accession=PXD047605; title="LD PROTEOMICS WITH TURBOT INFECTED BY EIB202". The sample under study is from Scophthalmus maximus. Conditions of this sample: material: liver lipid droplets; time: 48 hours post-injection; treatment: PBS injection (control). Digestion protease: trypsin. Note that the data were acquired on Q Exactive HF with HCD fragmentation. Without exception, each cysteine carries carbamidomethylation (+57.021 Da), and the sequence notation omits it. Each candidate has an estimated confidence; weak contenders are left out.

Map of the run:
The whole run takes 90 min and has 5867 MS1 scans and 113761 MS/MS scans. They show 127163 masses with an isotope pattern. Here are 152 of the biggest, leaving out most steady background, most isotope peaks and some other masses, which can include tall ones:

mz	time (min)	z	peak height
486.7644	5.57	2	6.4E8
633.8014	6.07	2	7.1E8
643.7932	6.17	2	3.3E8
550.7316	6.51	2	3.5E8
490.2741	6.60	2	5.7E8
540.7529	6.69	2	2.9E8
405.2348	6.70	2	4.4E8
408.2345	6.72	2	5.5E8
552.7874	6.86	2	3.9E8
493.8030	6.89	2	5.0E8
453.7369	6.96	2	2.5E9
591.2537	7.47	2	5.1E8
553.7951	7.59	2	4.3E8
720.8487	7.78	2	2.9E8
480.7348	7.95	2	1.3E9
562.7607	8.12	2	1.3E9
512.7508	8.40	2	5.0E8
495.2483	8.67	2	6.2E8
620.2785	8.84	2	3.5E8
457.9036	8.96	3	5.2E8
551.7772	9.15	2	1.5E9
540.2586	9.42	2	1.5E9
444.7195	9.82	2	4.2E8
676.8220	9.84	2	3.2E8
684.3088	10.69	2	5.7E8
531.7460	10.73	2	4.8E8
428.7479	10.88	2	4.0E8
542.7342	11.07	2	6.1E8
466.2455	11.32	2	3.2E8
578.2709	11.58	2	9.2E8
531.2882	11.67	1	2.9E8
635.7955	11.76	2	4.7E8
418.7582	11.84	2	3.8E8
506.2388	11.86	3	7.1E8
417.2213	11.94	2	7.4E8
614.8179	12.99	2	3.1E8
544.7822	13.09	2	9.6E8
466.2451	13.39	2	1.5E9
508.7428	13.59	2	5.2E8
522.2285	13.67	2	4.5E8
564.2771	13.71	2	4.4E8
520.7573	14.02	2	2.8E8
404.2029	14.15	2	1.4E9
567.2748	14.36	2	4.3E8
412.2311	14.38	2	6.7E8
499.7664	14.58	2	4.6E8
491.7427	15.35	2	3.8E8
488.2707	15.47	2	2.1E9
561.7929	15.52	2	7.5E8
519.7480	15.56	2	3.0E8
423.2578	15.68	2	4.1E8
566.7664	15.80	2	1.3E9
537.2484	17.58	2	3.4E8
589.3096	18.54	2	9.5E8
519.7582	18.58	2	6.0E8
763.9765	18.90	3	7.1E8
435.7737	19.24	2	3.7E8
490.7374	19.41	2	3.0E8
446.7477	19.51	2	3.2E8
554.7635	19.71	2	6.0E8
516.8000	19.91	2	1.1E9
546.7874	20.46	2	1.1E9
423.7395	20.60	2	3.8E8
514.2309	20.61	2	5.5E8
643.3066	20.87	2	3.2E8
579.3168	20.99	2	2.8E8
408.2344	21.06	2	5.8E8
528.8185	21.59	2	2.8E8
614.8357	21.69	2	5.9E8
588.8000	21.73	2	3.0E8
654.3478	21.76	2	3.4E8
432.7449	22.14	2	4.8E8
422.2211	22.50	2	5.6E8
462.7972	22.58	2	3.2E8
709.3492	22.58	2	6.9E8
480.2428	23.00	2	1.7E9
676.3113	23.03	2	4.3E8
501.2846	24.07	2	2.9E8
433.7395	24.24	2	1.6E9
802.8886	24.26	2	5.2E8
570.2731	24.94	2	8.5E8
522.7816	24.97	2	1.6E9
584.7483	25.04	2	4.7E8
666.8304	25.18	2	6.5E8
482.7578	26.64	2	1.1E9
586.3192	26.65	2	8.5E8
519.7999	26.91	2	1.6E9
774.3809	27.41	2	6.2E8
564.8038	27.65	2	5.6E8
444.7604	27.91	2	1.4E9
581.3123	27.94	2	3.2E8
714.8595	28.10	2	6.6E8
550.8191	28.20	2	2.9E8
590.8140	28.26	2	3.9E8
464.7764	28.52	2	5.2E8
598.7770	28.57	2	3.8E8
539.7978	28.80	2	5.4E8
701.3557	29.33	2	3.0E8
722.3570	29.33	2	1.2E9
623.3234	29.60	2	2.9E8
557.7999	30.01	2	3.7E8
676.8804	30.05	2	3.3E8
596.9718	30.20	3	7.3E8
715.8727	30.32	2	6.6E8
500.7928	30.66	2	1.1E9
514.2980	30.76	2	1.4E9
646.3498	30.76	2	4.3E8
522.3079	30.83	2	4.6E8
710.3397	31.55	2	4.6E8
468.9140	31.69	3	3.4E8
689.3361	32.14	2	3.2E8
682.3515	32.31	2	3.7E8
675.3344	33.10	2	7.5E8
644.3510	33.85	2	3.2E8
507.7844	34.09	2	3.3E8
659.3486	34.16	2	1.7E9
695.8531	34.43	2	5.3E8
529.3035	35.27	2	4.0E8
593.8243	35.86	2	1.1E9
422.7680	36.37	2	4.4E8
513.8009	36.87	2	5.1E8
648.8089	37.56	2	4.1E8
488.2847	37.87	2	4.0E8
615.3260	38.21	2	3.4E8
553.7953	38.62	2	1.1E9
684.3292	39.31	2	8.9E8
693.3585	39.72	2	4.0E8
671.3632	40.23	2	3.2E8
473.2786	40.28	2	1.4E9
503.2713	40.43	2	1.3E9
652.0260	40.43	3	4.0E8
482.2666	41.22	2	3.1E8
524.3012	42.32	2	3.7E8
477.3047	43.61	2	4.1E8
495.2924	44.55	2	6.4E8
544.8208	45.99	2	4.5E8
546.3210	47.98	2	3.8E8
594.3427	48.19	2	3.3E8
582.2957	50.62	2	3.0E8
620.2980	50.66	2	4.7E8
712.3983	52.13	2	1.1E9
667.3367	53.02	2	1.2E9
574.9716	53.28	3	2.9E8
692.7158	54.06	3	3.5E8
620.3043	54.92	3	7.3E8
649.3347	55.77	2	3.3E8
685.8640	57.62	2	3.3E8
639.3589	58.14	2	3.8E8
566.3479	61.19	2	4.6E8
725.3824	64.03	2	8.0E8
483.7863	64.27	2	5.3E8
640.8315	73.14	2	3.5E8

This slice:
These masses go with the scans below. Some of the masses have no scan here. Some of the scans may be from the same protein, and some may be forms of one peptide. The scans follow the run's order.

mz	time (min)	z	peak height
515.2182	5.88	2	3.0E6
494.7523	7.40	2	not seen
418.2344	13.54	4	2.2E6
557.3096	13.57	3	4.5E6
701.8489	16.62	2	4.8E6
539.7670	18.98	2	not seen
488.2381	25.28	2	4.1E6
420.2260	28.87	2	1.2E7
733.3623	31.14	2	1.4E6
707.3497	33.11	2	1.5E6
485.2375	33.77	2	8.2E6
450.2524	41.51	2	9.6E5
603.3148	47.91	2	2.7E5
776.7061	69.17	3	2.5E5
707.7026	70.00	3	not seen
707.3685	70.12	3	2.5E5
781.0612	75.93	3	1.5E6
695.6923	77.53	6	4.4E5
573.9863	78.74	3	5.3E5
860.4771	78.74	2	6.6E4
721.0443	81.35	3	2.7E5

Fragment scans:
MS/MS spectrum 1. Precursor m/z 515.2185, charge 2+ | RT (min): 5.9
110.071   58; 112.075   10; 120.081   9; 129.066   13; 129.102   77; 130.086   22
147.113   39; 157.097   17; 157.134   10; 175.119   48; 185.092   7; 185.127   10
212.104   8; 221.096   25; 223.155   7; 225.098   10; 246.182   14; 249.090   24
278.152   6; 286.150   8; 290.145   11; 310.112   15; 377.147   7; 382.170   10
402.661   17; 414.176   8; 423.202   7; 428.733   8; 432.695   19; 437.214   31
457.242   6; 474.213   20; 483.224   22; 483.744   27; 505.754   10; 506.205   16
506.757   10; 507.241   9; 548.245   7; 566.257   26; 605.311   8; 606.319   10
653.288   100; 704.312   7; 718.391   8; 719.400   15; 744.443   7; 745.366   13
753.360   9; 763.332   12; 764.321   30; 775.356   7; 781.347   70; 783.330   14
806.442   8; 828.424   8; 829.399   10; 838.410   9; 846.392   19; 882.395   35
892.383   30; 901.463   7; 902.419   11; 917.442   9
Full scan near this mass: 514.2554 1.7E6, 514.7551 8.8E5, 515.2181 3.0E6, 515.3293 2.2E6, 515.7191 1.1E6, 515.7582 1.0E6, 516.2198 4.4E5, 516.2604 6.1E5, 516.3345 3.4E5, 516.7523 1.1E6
Fragment ions:
175.119 y1 +R
290.145 y2 +D
437.214 y3 +F
566.257 y4 +E
653.288 y5 +S
781.347 y6 +Q
882.395 y7 +T
249.090 b2 +M(ox)T
377.147 b3 +Q
548.245 y4-H2O
763.332 y6-H2O
764.321 y6-NH3
382.170 y6-H2O++
432.695 y7-H2O++
185.092 b2-CH4SO
221.096 a2
120.081 imm(F)
Putative IDs: {"M(ox)TQSEFDR": "99%"}

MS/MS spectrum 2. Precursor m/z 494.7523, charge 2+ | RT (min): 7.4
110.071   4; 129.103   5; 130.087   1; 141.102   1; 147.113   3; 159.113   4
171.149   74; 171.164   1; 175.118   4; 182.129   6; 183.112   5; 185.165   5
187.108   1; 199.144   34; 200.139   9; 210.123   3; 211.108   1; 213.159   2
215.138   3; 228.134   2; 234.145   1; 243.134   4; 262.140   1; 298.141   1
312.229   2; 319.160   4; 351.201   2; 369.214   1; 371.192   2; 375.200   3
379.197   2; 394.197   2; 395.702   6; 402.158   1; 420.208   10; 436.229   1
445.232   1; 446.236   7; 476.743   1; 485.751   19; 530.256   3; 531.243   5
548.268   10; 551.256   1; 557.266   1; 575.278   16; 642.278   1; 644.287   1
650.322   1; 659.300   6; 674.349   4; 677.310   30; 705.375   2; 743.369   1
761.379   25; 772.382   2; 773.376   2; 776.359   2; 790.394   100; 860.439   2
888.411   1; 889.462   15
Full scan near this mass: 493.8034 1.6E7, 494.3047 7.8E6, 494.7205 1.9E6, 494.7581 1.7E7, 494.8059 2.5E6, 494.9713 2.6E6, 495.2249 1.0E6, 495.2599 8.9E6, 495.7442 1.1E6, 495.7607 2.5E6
Fragment ions:
175.118 y1 +R
375.200 y3 +AE
446.236 y4 +A
575.278 y5 +E
674.349 y6 +V
761.379 y7 +S
860.439 y8 +V
228.134 b2 +QV
557.266 y5-H2O
743.369 y7-H2O
210.123 b2-H2O
211.108 b2-NH3
298.141 b3-NH3
200.139 a2
485.751 prec-H2O++
371.192 VEAA internal
Putative IDs: {"QVSVEAAER": "90%"}
Probably mixed in: VVIEQTGDK, charge 2, m/z 494.77; its peaks: y1 147.113, b2 199.144, y2 262.140, b3 312.229, y3 319.160, y4 420.208, y5 548.268, y6 677.310, y7 790.394, y8 889.462

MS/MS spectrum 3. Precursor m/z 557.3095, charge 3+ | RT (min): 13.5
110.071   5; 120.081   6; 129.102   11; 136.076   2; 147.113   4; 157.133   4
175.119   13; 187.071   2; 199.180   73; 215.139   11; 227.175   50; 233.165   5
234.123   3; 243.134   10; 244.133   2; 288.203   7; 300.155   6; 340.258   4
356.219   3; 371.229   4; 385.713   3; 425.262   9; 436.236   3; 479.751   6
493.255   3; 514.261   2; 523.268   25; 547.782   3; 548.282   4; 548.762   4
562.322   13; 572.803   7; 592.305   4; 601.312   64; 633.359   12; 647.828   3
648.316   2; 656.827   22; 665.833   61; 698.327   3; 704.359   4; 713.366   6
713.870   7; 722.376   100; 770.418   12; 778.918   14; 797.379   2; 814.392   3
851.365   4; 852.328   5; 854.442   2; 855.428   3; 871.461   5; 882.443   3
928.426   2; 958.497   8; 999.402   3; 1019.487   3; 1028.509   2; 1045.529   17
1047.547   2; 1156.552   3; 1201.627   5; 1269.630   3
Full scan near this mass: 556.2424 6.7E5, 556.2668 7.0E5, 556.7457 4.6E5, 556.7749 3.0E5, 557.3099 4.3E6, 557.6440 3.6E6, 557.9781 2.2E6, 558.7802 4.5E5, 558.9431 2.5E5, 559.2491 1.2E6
Fragment ions:
175.119 y1 +R
288.203 y2 +L
425.262 y3 +H
562.322 y4 +H
633.359 y5 +A
770.418 y6 +H
385.713 y6++
871.461 y7 +T
436.236 y7++
958.497 y8 +S
479.751 y8++
1045.529 y9 +S
523.268 y9++
572.803 y10++ +V
1201.627 y11 +G
601.312 y11++
665.833 y12++ +E
722.376 y13++ +L
778.918 y14++ +L
227.175 b2 +LL
340.258 b3 +L
854.442 y7-NH3
1028.509 y9-NH3
514.261 y9-H2O++
592.305 y11-H2O++
656.827 y12-H2O++
713.366 y13-H2O++
713.870 y13-NH3++
199.180 a2
187.071 EG internal
215.139 LE-CO internal
243.134 LE internal
300.155 LEG internal
356.219 LLE internal
110.071 imm(H)
Putative IDs: {"LLLEGVSSTHAHHLR": "99%"}

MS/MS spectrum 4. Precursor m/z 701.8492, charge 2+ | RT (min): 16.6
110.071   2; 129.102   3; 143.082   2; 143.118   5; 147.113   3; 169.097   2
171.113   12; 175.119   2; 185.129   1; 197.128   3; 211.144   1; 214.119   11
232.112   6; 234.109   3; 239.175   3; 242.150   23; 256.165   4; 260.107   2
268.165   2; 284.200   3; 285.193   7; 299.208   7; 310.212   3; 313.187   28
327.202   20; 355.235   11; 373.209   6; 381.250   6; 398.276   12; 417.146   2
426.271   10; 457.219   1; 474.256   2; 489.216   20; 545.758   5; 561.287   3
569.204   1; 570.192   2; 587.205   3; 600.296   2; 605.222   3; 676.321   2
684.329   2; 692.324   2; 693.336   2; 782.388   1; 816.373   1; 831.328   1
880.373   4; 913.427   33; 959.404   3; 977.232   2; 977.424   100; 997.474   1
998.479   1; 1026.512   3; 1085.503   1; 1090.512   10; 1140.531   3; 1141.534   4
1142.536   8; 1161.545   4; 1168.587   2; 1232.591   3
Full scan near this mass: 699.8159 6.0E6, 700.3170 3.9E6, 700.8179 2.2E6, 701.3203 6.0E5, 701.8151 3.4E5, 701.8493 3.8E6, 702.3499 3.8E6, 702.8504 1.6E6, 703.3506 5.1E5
Fragment ions:
147.113 y1 +K
373.209 y3 +PE
474.256 y4 +T
561.287 y5 +S
676.321 y6 +D
880.373 y8 +GM(ox)
977.424 y9 +P
489.216 y9++
1090.512 y10 +L
545.758 y10++
1161.545 y11 +A
1232.591 y12 +A
171.113 b2 +VA
242.150 b3 +A
313.187 b4 +A
426.271 b5 +L
129.102 y1-H2O
816.373 y8-CH4SO
913.427 y9-CH4SO
457.219 y9-CH4SO++
1026.512 y10-CH4SO
1168.587 y12-CH4SO
143.118 a2
285.193 a4
398.276 a5
693.336 prec-NH3++
143.082 AA internal
185.129 AL internal
211.144 LP internal
214.119 AAA internal
256.165 AAL internal
268.165 LPG internal
327.202 AAAL internal
417.146 PGM(ox)D internal
605.222 PGM(ox)DST internal
Putative IDs: {"VAAALPGM(ox)DSTPEK": "99%"}

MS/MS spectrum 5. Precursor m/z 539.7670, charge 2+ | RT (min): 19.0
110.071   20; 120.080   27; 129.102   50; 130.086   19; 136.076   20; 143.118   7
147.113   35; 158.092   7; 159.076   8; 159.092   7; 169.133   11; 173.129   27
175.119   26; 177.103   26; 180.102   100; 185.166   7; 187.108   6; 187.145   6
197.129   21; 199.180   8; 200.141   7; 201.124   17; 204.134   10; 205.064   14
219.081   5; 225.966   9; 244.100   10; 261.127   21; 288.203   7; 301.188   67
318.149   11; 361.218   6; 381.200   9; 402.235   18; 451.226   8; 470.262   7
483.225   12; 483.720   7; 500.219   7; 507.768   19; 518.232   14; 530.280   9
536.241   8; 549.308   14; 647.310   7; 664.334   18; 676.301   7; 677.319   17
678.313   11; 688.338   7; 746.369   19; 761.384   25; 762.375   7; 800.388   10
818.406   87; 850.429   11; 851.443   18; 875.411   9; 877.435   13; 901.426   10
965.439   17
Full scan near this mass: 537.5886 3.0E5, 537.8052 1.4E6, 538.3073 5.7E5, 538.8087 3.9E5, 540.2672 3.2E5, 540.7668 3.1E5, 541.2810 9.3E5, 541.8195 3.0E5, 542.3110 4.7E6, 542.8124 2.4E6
Fragment ions: no assignments
Putative IDs: unassigned

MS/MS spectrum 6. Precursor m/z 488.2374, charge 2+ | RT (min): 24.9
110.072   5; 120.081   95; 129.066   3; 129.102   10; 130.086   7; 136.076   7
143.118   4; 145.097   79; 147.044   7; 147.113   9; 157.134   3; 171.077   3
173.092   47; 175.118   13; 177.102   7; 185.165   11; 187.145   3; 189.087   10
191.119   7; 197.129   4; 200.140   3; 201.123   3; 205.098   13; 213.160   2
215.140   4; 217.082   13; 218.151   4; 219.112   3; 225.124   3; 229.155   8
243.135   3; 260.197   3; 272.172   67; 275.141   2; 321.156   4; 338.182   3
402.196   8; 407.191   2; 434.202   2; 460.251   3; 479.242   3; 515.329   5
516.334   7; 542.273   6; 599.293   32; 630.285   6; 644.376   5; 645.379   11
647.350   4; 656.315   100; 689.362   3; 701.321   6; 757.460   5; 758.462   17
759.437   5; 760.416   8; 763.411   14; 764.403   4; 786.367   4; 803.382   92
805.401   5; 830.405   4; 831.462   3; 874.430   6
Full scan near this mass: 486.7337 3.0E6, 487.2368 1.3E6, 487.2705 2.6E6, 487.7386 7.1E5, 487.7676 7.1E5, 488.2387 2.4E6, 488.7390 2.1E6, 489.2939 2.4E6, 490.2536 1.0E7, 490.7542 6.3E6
Fragment ions:
175.118 y1 +R
338.182 y2 +Y
542.273 y4 +GF
599.293 y5 +G
656.315 y6 +G
803.382 y7 +F
402.196 y7++
874.430 y8 +A
173.092 b2 +TA
434.202 b5 +FGG
321.156 y2-NH3
145.097 a2
177.102 FG-CO internal
191.119 AF-CO internal
205.098 FG internal
219.112 AF internal
120.081 imm(F)
136.076 imm(Y)
Putative IDs: {"TAFGGGFYR": "99%"}

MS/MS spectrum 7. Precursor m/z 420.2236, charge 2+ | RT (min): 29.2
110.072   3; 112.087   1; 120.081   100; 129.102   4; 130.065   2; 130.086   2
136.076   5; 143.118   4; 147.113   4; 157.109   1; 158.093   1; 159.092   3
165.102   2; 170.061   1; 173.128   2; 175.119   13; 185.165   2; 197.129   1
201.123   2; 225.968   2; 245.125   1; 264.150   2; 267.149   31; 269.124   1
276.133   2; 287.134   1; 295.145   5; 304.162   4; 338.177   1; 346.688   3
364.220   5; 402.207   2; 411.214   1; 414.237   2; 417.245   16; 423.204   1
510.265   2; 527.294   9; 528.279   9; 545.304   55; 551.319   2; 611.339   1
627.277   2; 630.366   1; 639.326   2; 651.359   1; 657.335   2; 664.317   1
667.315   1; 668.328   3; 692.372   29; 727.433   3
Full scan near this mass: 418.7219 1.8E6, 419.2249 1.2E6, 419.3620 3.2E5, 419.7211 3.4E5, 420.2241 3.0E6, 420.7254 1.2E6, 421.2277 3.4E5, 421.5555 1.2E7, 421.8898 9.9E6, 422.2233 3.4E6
Fragment ions:
175.119 y1 +R
304.162 y2 +E
417.245 y3 +I
692.372 y6 +AGF
346.688 y6++
276.133 b3 +FAG
423.204 b4 +F
157.109 y1-H2O
158.093 y1-NH3
287.134 y2-NH3
338.177 y6-NH3++
112.087 imm(R-NH3)
120.081 imm(F)
Putative IDs: {"FAGFIER": "99%"}

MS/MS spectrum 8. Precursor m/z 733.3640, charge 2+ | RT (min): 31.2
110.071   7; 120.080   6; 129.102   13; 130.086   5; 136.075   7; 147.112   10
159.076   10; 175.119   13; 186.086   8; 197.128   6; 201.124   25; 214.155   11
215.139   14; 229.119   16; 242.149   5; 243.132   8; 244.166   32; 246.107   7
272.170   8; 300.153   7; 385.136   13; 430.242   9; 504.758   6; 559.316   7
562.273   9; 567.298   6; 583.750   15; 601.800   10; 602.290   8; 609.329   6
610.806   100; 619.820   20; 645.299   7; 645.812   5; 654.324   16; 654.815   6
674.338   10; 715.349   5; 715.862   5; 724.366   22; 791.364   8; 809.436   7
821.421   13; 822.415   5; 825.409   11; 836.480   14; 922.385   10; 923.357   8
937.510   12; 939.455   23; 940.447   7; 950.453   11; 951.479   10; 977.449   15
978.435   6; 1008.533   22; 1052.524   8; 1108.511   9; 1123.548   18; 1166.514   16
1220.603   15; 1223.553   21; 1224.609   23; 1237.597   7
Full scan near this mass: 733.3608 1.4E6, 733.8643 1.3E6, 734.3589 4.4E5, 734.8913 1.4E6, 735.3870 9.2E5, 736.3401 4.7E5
Fragment ions:
147.112 y1 +K
825.409 y7
939.455 y8 +N
1052.524 y9 +L
1237.597 y11 +AN
229.119 b2 +DI
300.153 b3 +A
129.102 y1-H2O
130.086 y1-NH3
1220.603 y11-NH3
610.806 y11-NH3++
201.124 a2
724.366 prec-H2O++
120.080 imm(F)
Putative IDs: {"DIANLNSFQQTSK": "99%"}

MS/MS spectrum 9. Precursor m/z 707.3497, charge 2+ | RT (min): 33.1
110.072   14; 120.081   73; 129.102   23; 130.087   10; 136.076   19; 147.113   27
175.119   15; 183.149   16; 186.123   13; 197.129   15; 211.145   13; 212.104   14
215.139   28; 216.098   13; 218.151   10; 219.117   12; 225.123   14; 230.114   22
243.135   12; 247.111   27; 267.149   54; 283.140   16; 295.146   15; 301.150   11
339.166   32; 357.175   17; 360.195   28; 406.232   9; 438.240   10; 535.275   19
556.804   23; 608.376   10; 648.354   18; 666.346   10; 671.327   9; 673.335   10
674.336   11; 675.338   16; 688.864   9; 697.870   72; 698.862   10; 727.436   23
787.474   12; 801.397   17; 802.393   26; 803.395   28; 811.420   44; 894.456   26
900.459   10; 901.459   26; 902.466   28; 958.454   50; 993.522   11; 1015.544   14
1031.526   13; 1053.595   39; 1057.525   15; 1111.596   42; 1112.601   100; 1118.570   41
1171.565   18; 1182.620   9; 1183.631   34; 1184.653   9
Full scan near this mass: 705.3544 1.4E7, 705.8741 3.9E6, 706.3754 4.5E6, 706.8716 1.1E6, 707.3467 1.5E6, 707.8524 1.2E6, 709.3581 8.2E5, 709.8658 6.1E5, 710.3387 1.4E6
Fragment ions:
147.113 y1 +K
218.151 y2 +A
406.232 y4 +TS
535.275 y5 +E
648.354 y6 +I
811.420 y7 +Y
958.454 y8 +M(ox)
1057.525 y9 +V
1171.565 y10 +N
243.135 b2 +EL
357.175 b3 +N
129.102 y1-H2O
130.087 y1-NH3
894.456 y8-CH4SO
993.522 y9-CH4SO
225.123 b2-H2O
339.166 b3-H2O
438.240 b4-H2O
215.139 a2
136.076 imm(Y)
Putative IDs: {"ELNVM(ox)YIETSAK": "99%"}

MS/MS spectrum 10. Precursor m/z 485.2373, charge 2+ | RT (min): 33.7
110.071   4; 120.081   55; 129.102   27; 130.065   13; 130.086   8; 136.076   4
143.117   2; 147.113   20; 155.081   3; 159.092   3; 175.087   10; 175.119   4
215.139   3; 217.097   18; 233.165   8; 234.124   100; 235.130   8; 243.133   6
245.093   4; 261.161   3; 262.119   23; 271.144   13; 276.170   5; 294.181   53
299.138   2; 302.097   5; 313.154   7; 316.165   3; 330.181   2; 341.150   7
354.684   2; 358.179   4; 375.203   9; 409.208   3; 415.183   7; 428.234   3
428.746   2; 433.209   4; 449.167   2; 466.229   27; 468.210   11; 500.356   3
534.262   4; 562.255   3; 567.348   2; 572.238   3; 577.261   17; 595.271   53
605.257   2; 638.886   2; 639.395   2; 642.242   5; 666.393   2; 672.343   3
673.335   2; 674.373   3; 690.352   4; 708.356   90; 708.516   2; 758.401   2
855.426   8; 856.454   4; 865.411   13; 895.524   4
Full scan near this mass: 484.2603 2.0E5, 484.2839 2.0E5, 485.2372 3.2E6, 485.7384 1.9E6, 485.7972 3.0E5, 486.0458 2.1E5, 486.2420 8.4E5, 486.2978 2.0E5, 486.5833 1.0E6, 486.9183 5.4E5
Fragment ions:
147.113 y1 +K
294.181 y2 +F
409.208 y3 +D
466.229 y4 +G
595.271 y5 +E
708.356 y6 +L
354.684 y6++
855.426 y7 +F
262.119 b2 +NF
375.203 b3 +L
129.102 y1-H2O
130.086 y1-NH3
276.170 y2-H2O
577.261 y5-H2O
690.352 y6-H2O
245.093 b2-NH3
358.179 b3-NH3
234.124 a2
215.139 LE-CO internal
233.165 FL-CO internal
243.133 LE internal
261.161 FL internal
302.097 EGD internal
415.183 LEGD internal
449.167 EGDF internal
120.081 imm(F)
Putative IDs: {"NFLEGDFK": "99%"}

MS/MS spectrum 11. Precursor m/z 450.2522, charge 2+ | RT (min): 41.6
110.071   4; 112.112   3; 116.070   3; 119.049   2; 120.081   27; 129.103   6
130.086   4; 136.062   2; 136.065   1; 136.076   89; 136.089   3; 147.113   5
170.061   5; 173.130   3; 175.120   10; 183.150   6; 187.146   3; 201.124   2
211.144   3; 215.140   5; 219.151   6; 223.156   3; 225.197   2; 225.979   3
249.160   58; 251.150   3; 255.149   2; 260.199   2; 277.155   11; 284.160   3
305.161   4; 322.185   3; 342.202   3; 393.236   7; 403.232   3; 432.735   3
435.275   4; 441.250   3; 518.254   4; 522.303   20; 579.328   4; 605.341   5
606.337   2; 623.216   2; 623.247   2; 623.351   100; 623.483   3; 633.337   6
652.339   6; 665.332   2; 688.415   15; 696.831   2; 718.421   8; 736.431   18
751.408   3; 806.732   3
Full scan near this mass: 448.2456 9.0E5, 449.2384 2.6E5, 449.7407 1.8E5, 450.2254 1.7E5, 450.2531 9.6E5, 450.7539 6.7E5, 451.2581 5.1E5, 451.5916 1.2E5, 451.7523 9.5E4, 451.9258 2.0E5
Fragment ions:
175.120 y1 +R
322.185 y2 +F
435.275 y3 +L
522.303 y4 +S
623.351 y5 +T
736.431 y6 +L
277.155 b2 +YL
305.161 y2-NH3
605.341 y5-H2O
718.421 y6-H2O
249.160 a2
441.250 prec-H2O++
173.130 SL-CO internal
187.146 LT-CO internal
201.124 SL internal
215.140 LT internal
120.081 imm(F)
136.076 imm(Y)
Putative IDs: {"YLTSLFR": "99%"}

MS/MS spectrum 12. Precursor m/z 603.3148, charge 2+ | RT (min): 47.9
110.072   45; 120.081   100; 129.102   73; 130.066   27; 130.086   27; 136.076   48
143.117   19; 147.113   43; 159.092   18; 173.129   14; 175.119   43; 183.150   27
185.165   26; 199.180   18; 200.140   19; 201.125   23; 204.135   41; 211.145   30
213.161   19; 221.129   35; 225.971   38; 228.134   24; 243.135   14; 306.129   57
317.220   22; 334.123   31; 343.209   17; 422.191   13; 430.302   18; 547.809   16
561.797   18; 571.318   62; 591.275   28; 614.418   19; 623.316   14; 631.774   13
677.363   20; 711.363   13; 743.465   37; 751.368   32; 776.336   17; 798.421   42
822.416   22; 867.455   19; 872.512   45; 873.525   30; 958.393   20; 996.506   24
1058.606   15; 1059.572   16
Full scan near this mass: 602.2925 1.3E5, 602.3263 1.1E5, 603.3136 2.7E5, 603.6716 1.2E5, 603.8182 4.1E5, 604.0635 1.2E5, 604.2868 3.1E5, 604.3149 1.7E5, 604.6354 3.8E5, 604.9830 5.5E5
Fragment ions:
147.113 y1 +K
204.135 y2 +G
317.220 y3 +L
430.302 y4 +I
614.418 y6 +AI
743.465 y7 +E
872.512 y8 +E
1058.606 y9 +W
334.123 b2 +M(ox)W
776.336 b6
129.102 y1-H2O
130.086 y1-NH3
306.129 a2
571.318 prec-CH4SO++
159.092 imm(W)
Putative IDs: {"M(ox)WEEAIILGK": "99%"}

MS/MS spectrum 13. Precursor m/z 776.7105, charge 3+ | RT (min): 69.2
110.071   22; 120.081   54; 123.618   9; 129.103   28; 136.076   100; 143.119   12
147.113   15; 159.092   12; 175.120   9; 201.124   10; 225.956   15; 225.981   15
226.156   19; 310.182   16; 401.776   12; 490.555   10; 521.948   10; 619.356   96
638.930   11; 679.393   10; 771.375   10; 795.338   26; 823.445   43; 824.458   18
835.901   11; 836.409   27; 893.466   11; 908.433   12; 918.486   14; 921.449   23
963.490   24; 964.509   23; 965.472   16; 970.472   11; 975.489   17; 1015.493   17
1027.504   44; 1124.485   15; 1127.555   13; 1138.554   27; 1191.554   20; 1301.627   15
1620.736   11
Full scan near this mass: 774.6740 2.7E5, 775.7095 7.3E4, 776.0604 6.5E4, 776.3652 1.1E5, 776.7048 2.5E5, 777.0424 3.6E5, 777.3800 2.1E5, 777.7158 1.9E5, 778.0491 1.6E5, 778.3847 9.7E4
Fragment ions:
175.120 y1 +R
619.356 y5
310.182 y5++
823.445 y7 +GF
970.472 y8 +M(ox)
1027.504 y9 +G
226.156 b2 +PK
918.486 b8
975.489 b9 +G
1138.554 b10 +Y
1301.627 b11 +Y
120.081 imm(F)
136.076 imm(Y)
Putative IDs: {"PKPDYFAVGYYGM(ox)GFPSFLR": "90%"}

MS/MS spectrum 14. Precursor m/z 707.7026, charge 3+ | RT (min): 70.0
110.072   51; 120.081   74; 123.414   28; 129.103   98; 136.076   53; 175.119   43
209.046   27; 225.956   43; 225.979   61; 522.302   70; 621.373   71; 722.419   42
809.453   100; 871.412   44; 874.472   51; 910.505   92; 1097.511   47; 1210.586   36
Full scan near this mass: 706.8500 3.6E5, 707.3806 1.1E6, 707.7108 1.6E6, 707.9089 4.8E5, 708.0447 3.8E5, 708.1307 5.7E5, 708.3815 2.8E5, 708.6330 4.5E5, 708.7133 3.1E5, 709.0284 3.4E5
Fragment ions:
175.119 y1 +R
522.302 y4 +SLF
621.373 y5 +V
722.419 y6 +T
809.453 y7 +S
910.505 y8 +T
871.412 b8
1097.511 b10 +PE
1210.586 b11 +I
120.081 imm(F)
Putative IDs: {"DKDGNILDPEITSTVSLFR picked at isotope +1": "90%"}

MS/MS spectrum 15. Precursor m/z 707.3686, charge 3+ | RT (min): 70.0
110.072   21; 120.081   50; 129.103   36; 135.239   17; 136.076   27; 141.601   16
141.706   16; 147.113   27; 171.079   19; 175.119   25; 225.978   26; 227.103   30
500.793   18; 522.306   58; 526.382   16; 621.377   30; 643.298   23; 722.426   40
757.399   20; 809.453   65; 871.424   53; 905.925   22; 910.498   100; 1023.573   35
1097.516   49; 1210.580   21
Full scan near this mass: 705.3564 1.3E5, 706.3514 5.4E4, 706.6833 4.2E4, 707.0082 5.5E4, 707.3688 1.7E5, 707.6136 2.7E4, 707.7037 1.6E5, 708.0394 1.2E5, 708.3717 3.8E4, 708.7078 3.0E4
Fragment ions:
175.119 y1 +R
522.306 y4 +SLF
621.377 y5 +V
722.426 y6 +T
809.453 y7 +S
910.498 y8 +T
1023.573 y9 +I
643.298 b6
871.424 b8 +LD
1097.516 b10 +PE
1210.580 b11 +I
227.103 b2-NH3
171.079 b3-H2O++
120.081 imm(F)
Putative IDs: {"DKDGNILDPEITSTVSLFR": "98%"}

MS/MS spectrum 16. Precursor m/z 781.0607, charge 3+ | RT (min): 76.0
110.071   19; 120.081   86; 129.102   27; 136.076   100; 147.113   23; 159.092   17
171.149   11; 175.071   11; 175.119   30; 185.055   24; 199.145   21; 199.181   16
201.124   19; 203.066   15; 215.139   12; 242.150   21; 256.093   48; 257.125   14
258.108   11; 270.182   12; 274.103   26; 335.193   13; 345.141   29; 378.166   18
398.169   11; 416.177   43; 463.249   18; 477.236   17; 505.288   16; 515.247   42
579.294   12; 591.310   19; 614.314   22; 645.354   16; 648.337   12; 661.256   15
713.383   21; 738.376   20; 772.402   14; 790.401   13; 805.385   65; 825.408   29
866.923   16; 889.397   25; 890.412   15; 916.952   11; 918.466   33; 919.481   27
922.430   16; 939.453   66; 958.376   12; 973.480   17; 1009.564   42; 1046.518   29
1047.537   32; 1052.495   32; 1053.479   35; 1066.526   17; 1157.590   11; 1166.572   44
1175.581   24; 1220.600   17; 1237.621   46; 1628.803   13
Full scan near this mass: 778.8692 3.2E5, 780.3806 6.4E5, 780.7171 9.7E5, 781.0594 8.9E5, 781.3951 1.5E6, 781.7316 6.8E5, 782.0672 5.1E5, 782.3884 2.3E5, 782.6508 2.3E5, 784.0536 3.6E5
Against scan 8, this peptide measures about 875.45 Da heavier. Shared peaks include that scan's y1, y7, y8 and y11.
Fragment ions:
147.113 y1 +K
335.193 y3 +TS
463.249 y4 +Q
591.310 y5 +Q
738.376 y6 +F
825.408 y7 +S
939.453 y8 +N
1166.572 y10 +NL
1237.621 y11 +A
1628.803 y14 +YDI
203.066 b2 +DS
274.103 b3 +A
345.141 b4 +A
416.177 b5 +A
515.247 b6 +V
614.314 b7 +V
713.383 b8 +V
129.102 y1-H2O
159.092 y3-H2O++
922.430 y8-NH3
1220.600 y11-NH3
185.055 b2-H2O
256.093 b3-H2O
398.169 b5-H2O
1157.590 b12-H2O
175.071 a2
171.149 VV-CO internal
199.145 VV internal
242.150 AAV internal
257.125 QQ internal
270.182 AVV internal
378.166 VYD internal
477.236 VVYD internal
120.081 imm(F)
136.076 imm(Y)
Putative IDs: {"DSAAAVVVYDIANLNSFQQTSK": "99%"}
Probably mixed in: ILQM(ox)EEEYIQQICEDIIR, charge 3, m/z 780.38; its peaks: y1 175.119, y5 645.354, y6 805.385, b7 889.397, y7 918.466

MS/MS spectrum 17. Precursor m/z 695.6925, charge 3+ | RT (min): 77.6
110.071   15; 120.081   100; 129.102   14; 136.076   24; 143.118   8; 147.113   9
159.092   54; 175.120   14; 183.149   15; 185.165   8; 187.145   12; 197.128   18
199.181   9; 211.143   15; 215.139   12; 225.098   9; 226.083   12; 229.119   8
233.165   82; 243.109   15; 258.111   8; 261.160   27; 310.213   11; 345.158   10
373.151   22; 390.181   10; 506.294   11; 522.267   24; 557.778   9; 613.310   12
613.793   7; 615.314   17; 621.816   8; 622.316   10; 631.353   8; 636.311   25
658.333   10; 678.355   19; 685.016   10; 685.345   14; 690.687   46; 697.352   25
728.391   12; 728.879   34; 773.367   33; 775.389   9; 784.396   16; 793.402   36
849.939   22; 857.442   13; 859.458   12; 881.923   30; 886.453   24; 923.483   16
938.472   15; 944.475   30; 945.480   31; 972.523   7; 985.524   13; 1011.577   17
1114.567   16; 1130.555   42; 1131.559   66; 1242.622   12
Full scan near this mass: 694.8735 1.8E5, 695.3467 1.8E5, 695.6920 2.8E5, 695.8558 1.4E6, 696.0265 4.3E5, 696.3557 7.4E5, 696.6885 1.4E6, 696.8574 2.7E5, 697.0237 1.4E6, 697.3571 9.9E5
Fragment ions:
147.113 y1 +K
1242.622 y11
621.816 y11++
678.355 y12++ +L
728.879 y13++ +T
793.402 y14++ +E
849.939 y15++ +L
1114.567 b10
557.778 b10++
129.102 y1-H2O
613.310 y11-NH3++
784.396 y14-H2O++
120.081 imm(F)
622.316 y11++ M+1
Putative IDs: {"RNNLETLGDTDVFARFSK picked at isotope +2": "65%"}

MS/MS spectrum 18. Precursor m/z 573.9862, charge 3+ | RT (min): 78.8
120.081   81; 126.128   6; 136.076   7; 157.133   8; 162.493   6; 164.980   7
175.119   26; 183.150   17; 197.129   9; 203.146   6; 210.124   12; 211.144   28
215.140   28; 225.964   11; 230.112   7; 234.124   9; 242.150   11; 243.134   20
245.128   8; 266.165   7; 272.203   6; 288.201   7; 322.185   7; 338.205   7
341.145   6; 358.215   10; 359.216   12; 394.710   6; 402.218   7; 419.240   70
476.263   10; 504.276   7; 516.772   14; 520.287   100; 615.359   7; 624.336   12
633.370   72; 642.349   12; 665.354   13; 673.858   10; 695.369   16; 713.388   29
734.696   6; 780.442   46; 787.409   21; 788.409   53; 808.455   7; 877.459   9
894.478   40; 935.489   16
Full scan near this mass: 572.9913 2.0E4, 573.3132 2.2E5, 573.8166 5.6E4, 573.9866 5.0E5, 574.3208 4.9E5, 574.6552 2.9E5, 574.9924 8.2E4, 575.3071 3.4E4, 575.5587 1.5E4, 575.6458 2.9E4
Fragment ions:
175.119 y1 +R
322.185 y2 +F
419.240 y3 +P
210.124 y3++
520.287 y4 +T
633.370 y5 +L
780.442 y6 +F
894.478 y7 +N
243.134 b2 +EL
642.349 b6
713.388 b7 +A
402.218 y3-NH3
615.359 y5-H2O
877.459 y7-NH3
673.858 y12-H2O++
338.205 b3-H2O
624.336 b6-H2O
695.369 b7-H2O
808.455 b8-H2O
215.140 a2
230.112 SAA internal
242.150 IQ internal
245.128 PF internal
120.081 imm(F)
Putative IDs: {"ELIQSAAINFLTPFR": "99%"}

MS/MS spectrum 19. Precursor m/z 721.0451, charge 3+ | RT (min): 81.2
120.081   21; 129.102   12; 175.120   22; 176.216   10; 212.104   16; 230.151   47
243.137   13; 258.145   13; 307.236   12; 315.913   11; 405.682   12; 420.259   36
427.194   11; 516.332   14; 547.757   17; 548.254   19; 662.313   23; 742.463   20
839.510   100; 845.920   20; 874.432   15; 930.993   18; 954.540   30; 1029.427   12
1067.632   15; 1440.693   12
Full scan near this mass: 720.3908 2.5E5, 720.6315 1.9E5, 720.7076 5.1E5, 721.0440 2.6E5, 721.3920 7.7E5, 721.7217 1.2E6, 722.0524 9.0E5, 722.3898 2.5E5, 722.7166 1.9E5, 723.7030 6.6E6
Fragment ions: no assignments
Putative IDs: unknown

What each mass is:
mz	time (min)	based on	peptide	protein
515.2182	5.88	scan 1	M(ox)TQSEFDR	Endophilin-B1 (A0A2U9CW97)
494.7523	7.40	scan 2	QVSVEAAER	rab41
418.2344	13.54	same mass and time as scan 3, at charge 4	LLLEGVSSTHAHHLR	Endophilin-B1 (A0A2U9CW97)
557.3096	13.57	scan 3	LLLEGVSSTHAHHLR	Endophilin-B1 (A0A2U9CW97)
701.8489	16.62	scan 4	VAAALPGM(ox)DSTPEK	rab41
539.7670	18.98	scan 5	unknown	-
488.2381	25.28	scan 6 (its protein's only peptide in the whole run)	TAFGGGFYR	Mitochondrial import inner membrane translocase subunit TIM14 (A0A6A4TID7) (rests on one peptide)
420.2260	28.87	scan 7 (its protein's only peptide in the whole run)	FAGFIER	Putative neurofilament light polypeptide-like (A0A2U9CEY5) (rests on one peptide)
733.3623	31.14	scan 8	DIANLNSFQQTSK	rab41
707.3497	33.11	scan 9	ELNVM(ox)YIETSAK	rab41
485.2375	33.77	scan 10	NFLEGDFK	Endophilin-B1 (A0A2U9CW97)
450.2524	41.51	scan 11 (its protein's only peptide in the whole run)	YLTSLFR	casp3a (rests on one peptide)
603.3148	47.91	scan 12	M(ox)WEEAIILGK	DOCK1
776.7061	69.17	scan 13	PKPDYFAVGYYGM(ox)GFPSFLR	DOCK1
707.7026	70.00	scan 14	DKDGNILDPEITSTVSLFR picked at isotope +1	DOCK1
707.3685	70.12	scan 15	DKDGNILDPEITSTVSLFR	DOCK1
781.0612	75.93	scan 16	DSAAAVVVYDIANLNSFQQTSK	rab41
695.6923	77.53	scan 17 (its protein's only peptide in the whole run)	RNNLETLGDTDVFARFSK picked at isotope +2 (uncertain)	Germinal-center associated nuclear protein (A0A6A4S3D7), if the peptide is right (rests on one peptide)
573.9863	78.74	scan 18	ELIQSAAINFLTPFR	Endophilin-B1 (A0A2U9CW97)
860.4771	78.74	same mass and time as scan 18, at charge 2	ELIQSAAINFLTPFR	Endophilin-B1 (A0A2U9CW97)
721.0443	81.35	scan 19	unknown	-

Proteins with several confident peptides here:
- Scans 1, 3, 10 and 18: 4 peptides of Endophilin-B1 (SMAX5B_001915, A0A2U9CW97). These scans cover residues 502-524, 565-572 and 579-593 of its 735 residues.
- Scans 2, 4, 8, 9 and 16: 5 peptides of RAB41, member RAS oncogene family (rab41, A0A8D3DWY1). These scans cover residues 88-109, 138-146, 150-161 and 173-186 of its 260 residues.
- Scans 12, 13, 14 and 15: 3 peptides of Dedicator of cytokinesis 1 (DOCK1, A0A8D2ZPE5). These scans cover residues 184-202, 1324-1333 and 1369-1388 of its 1909 residues.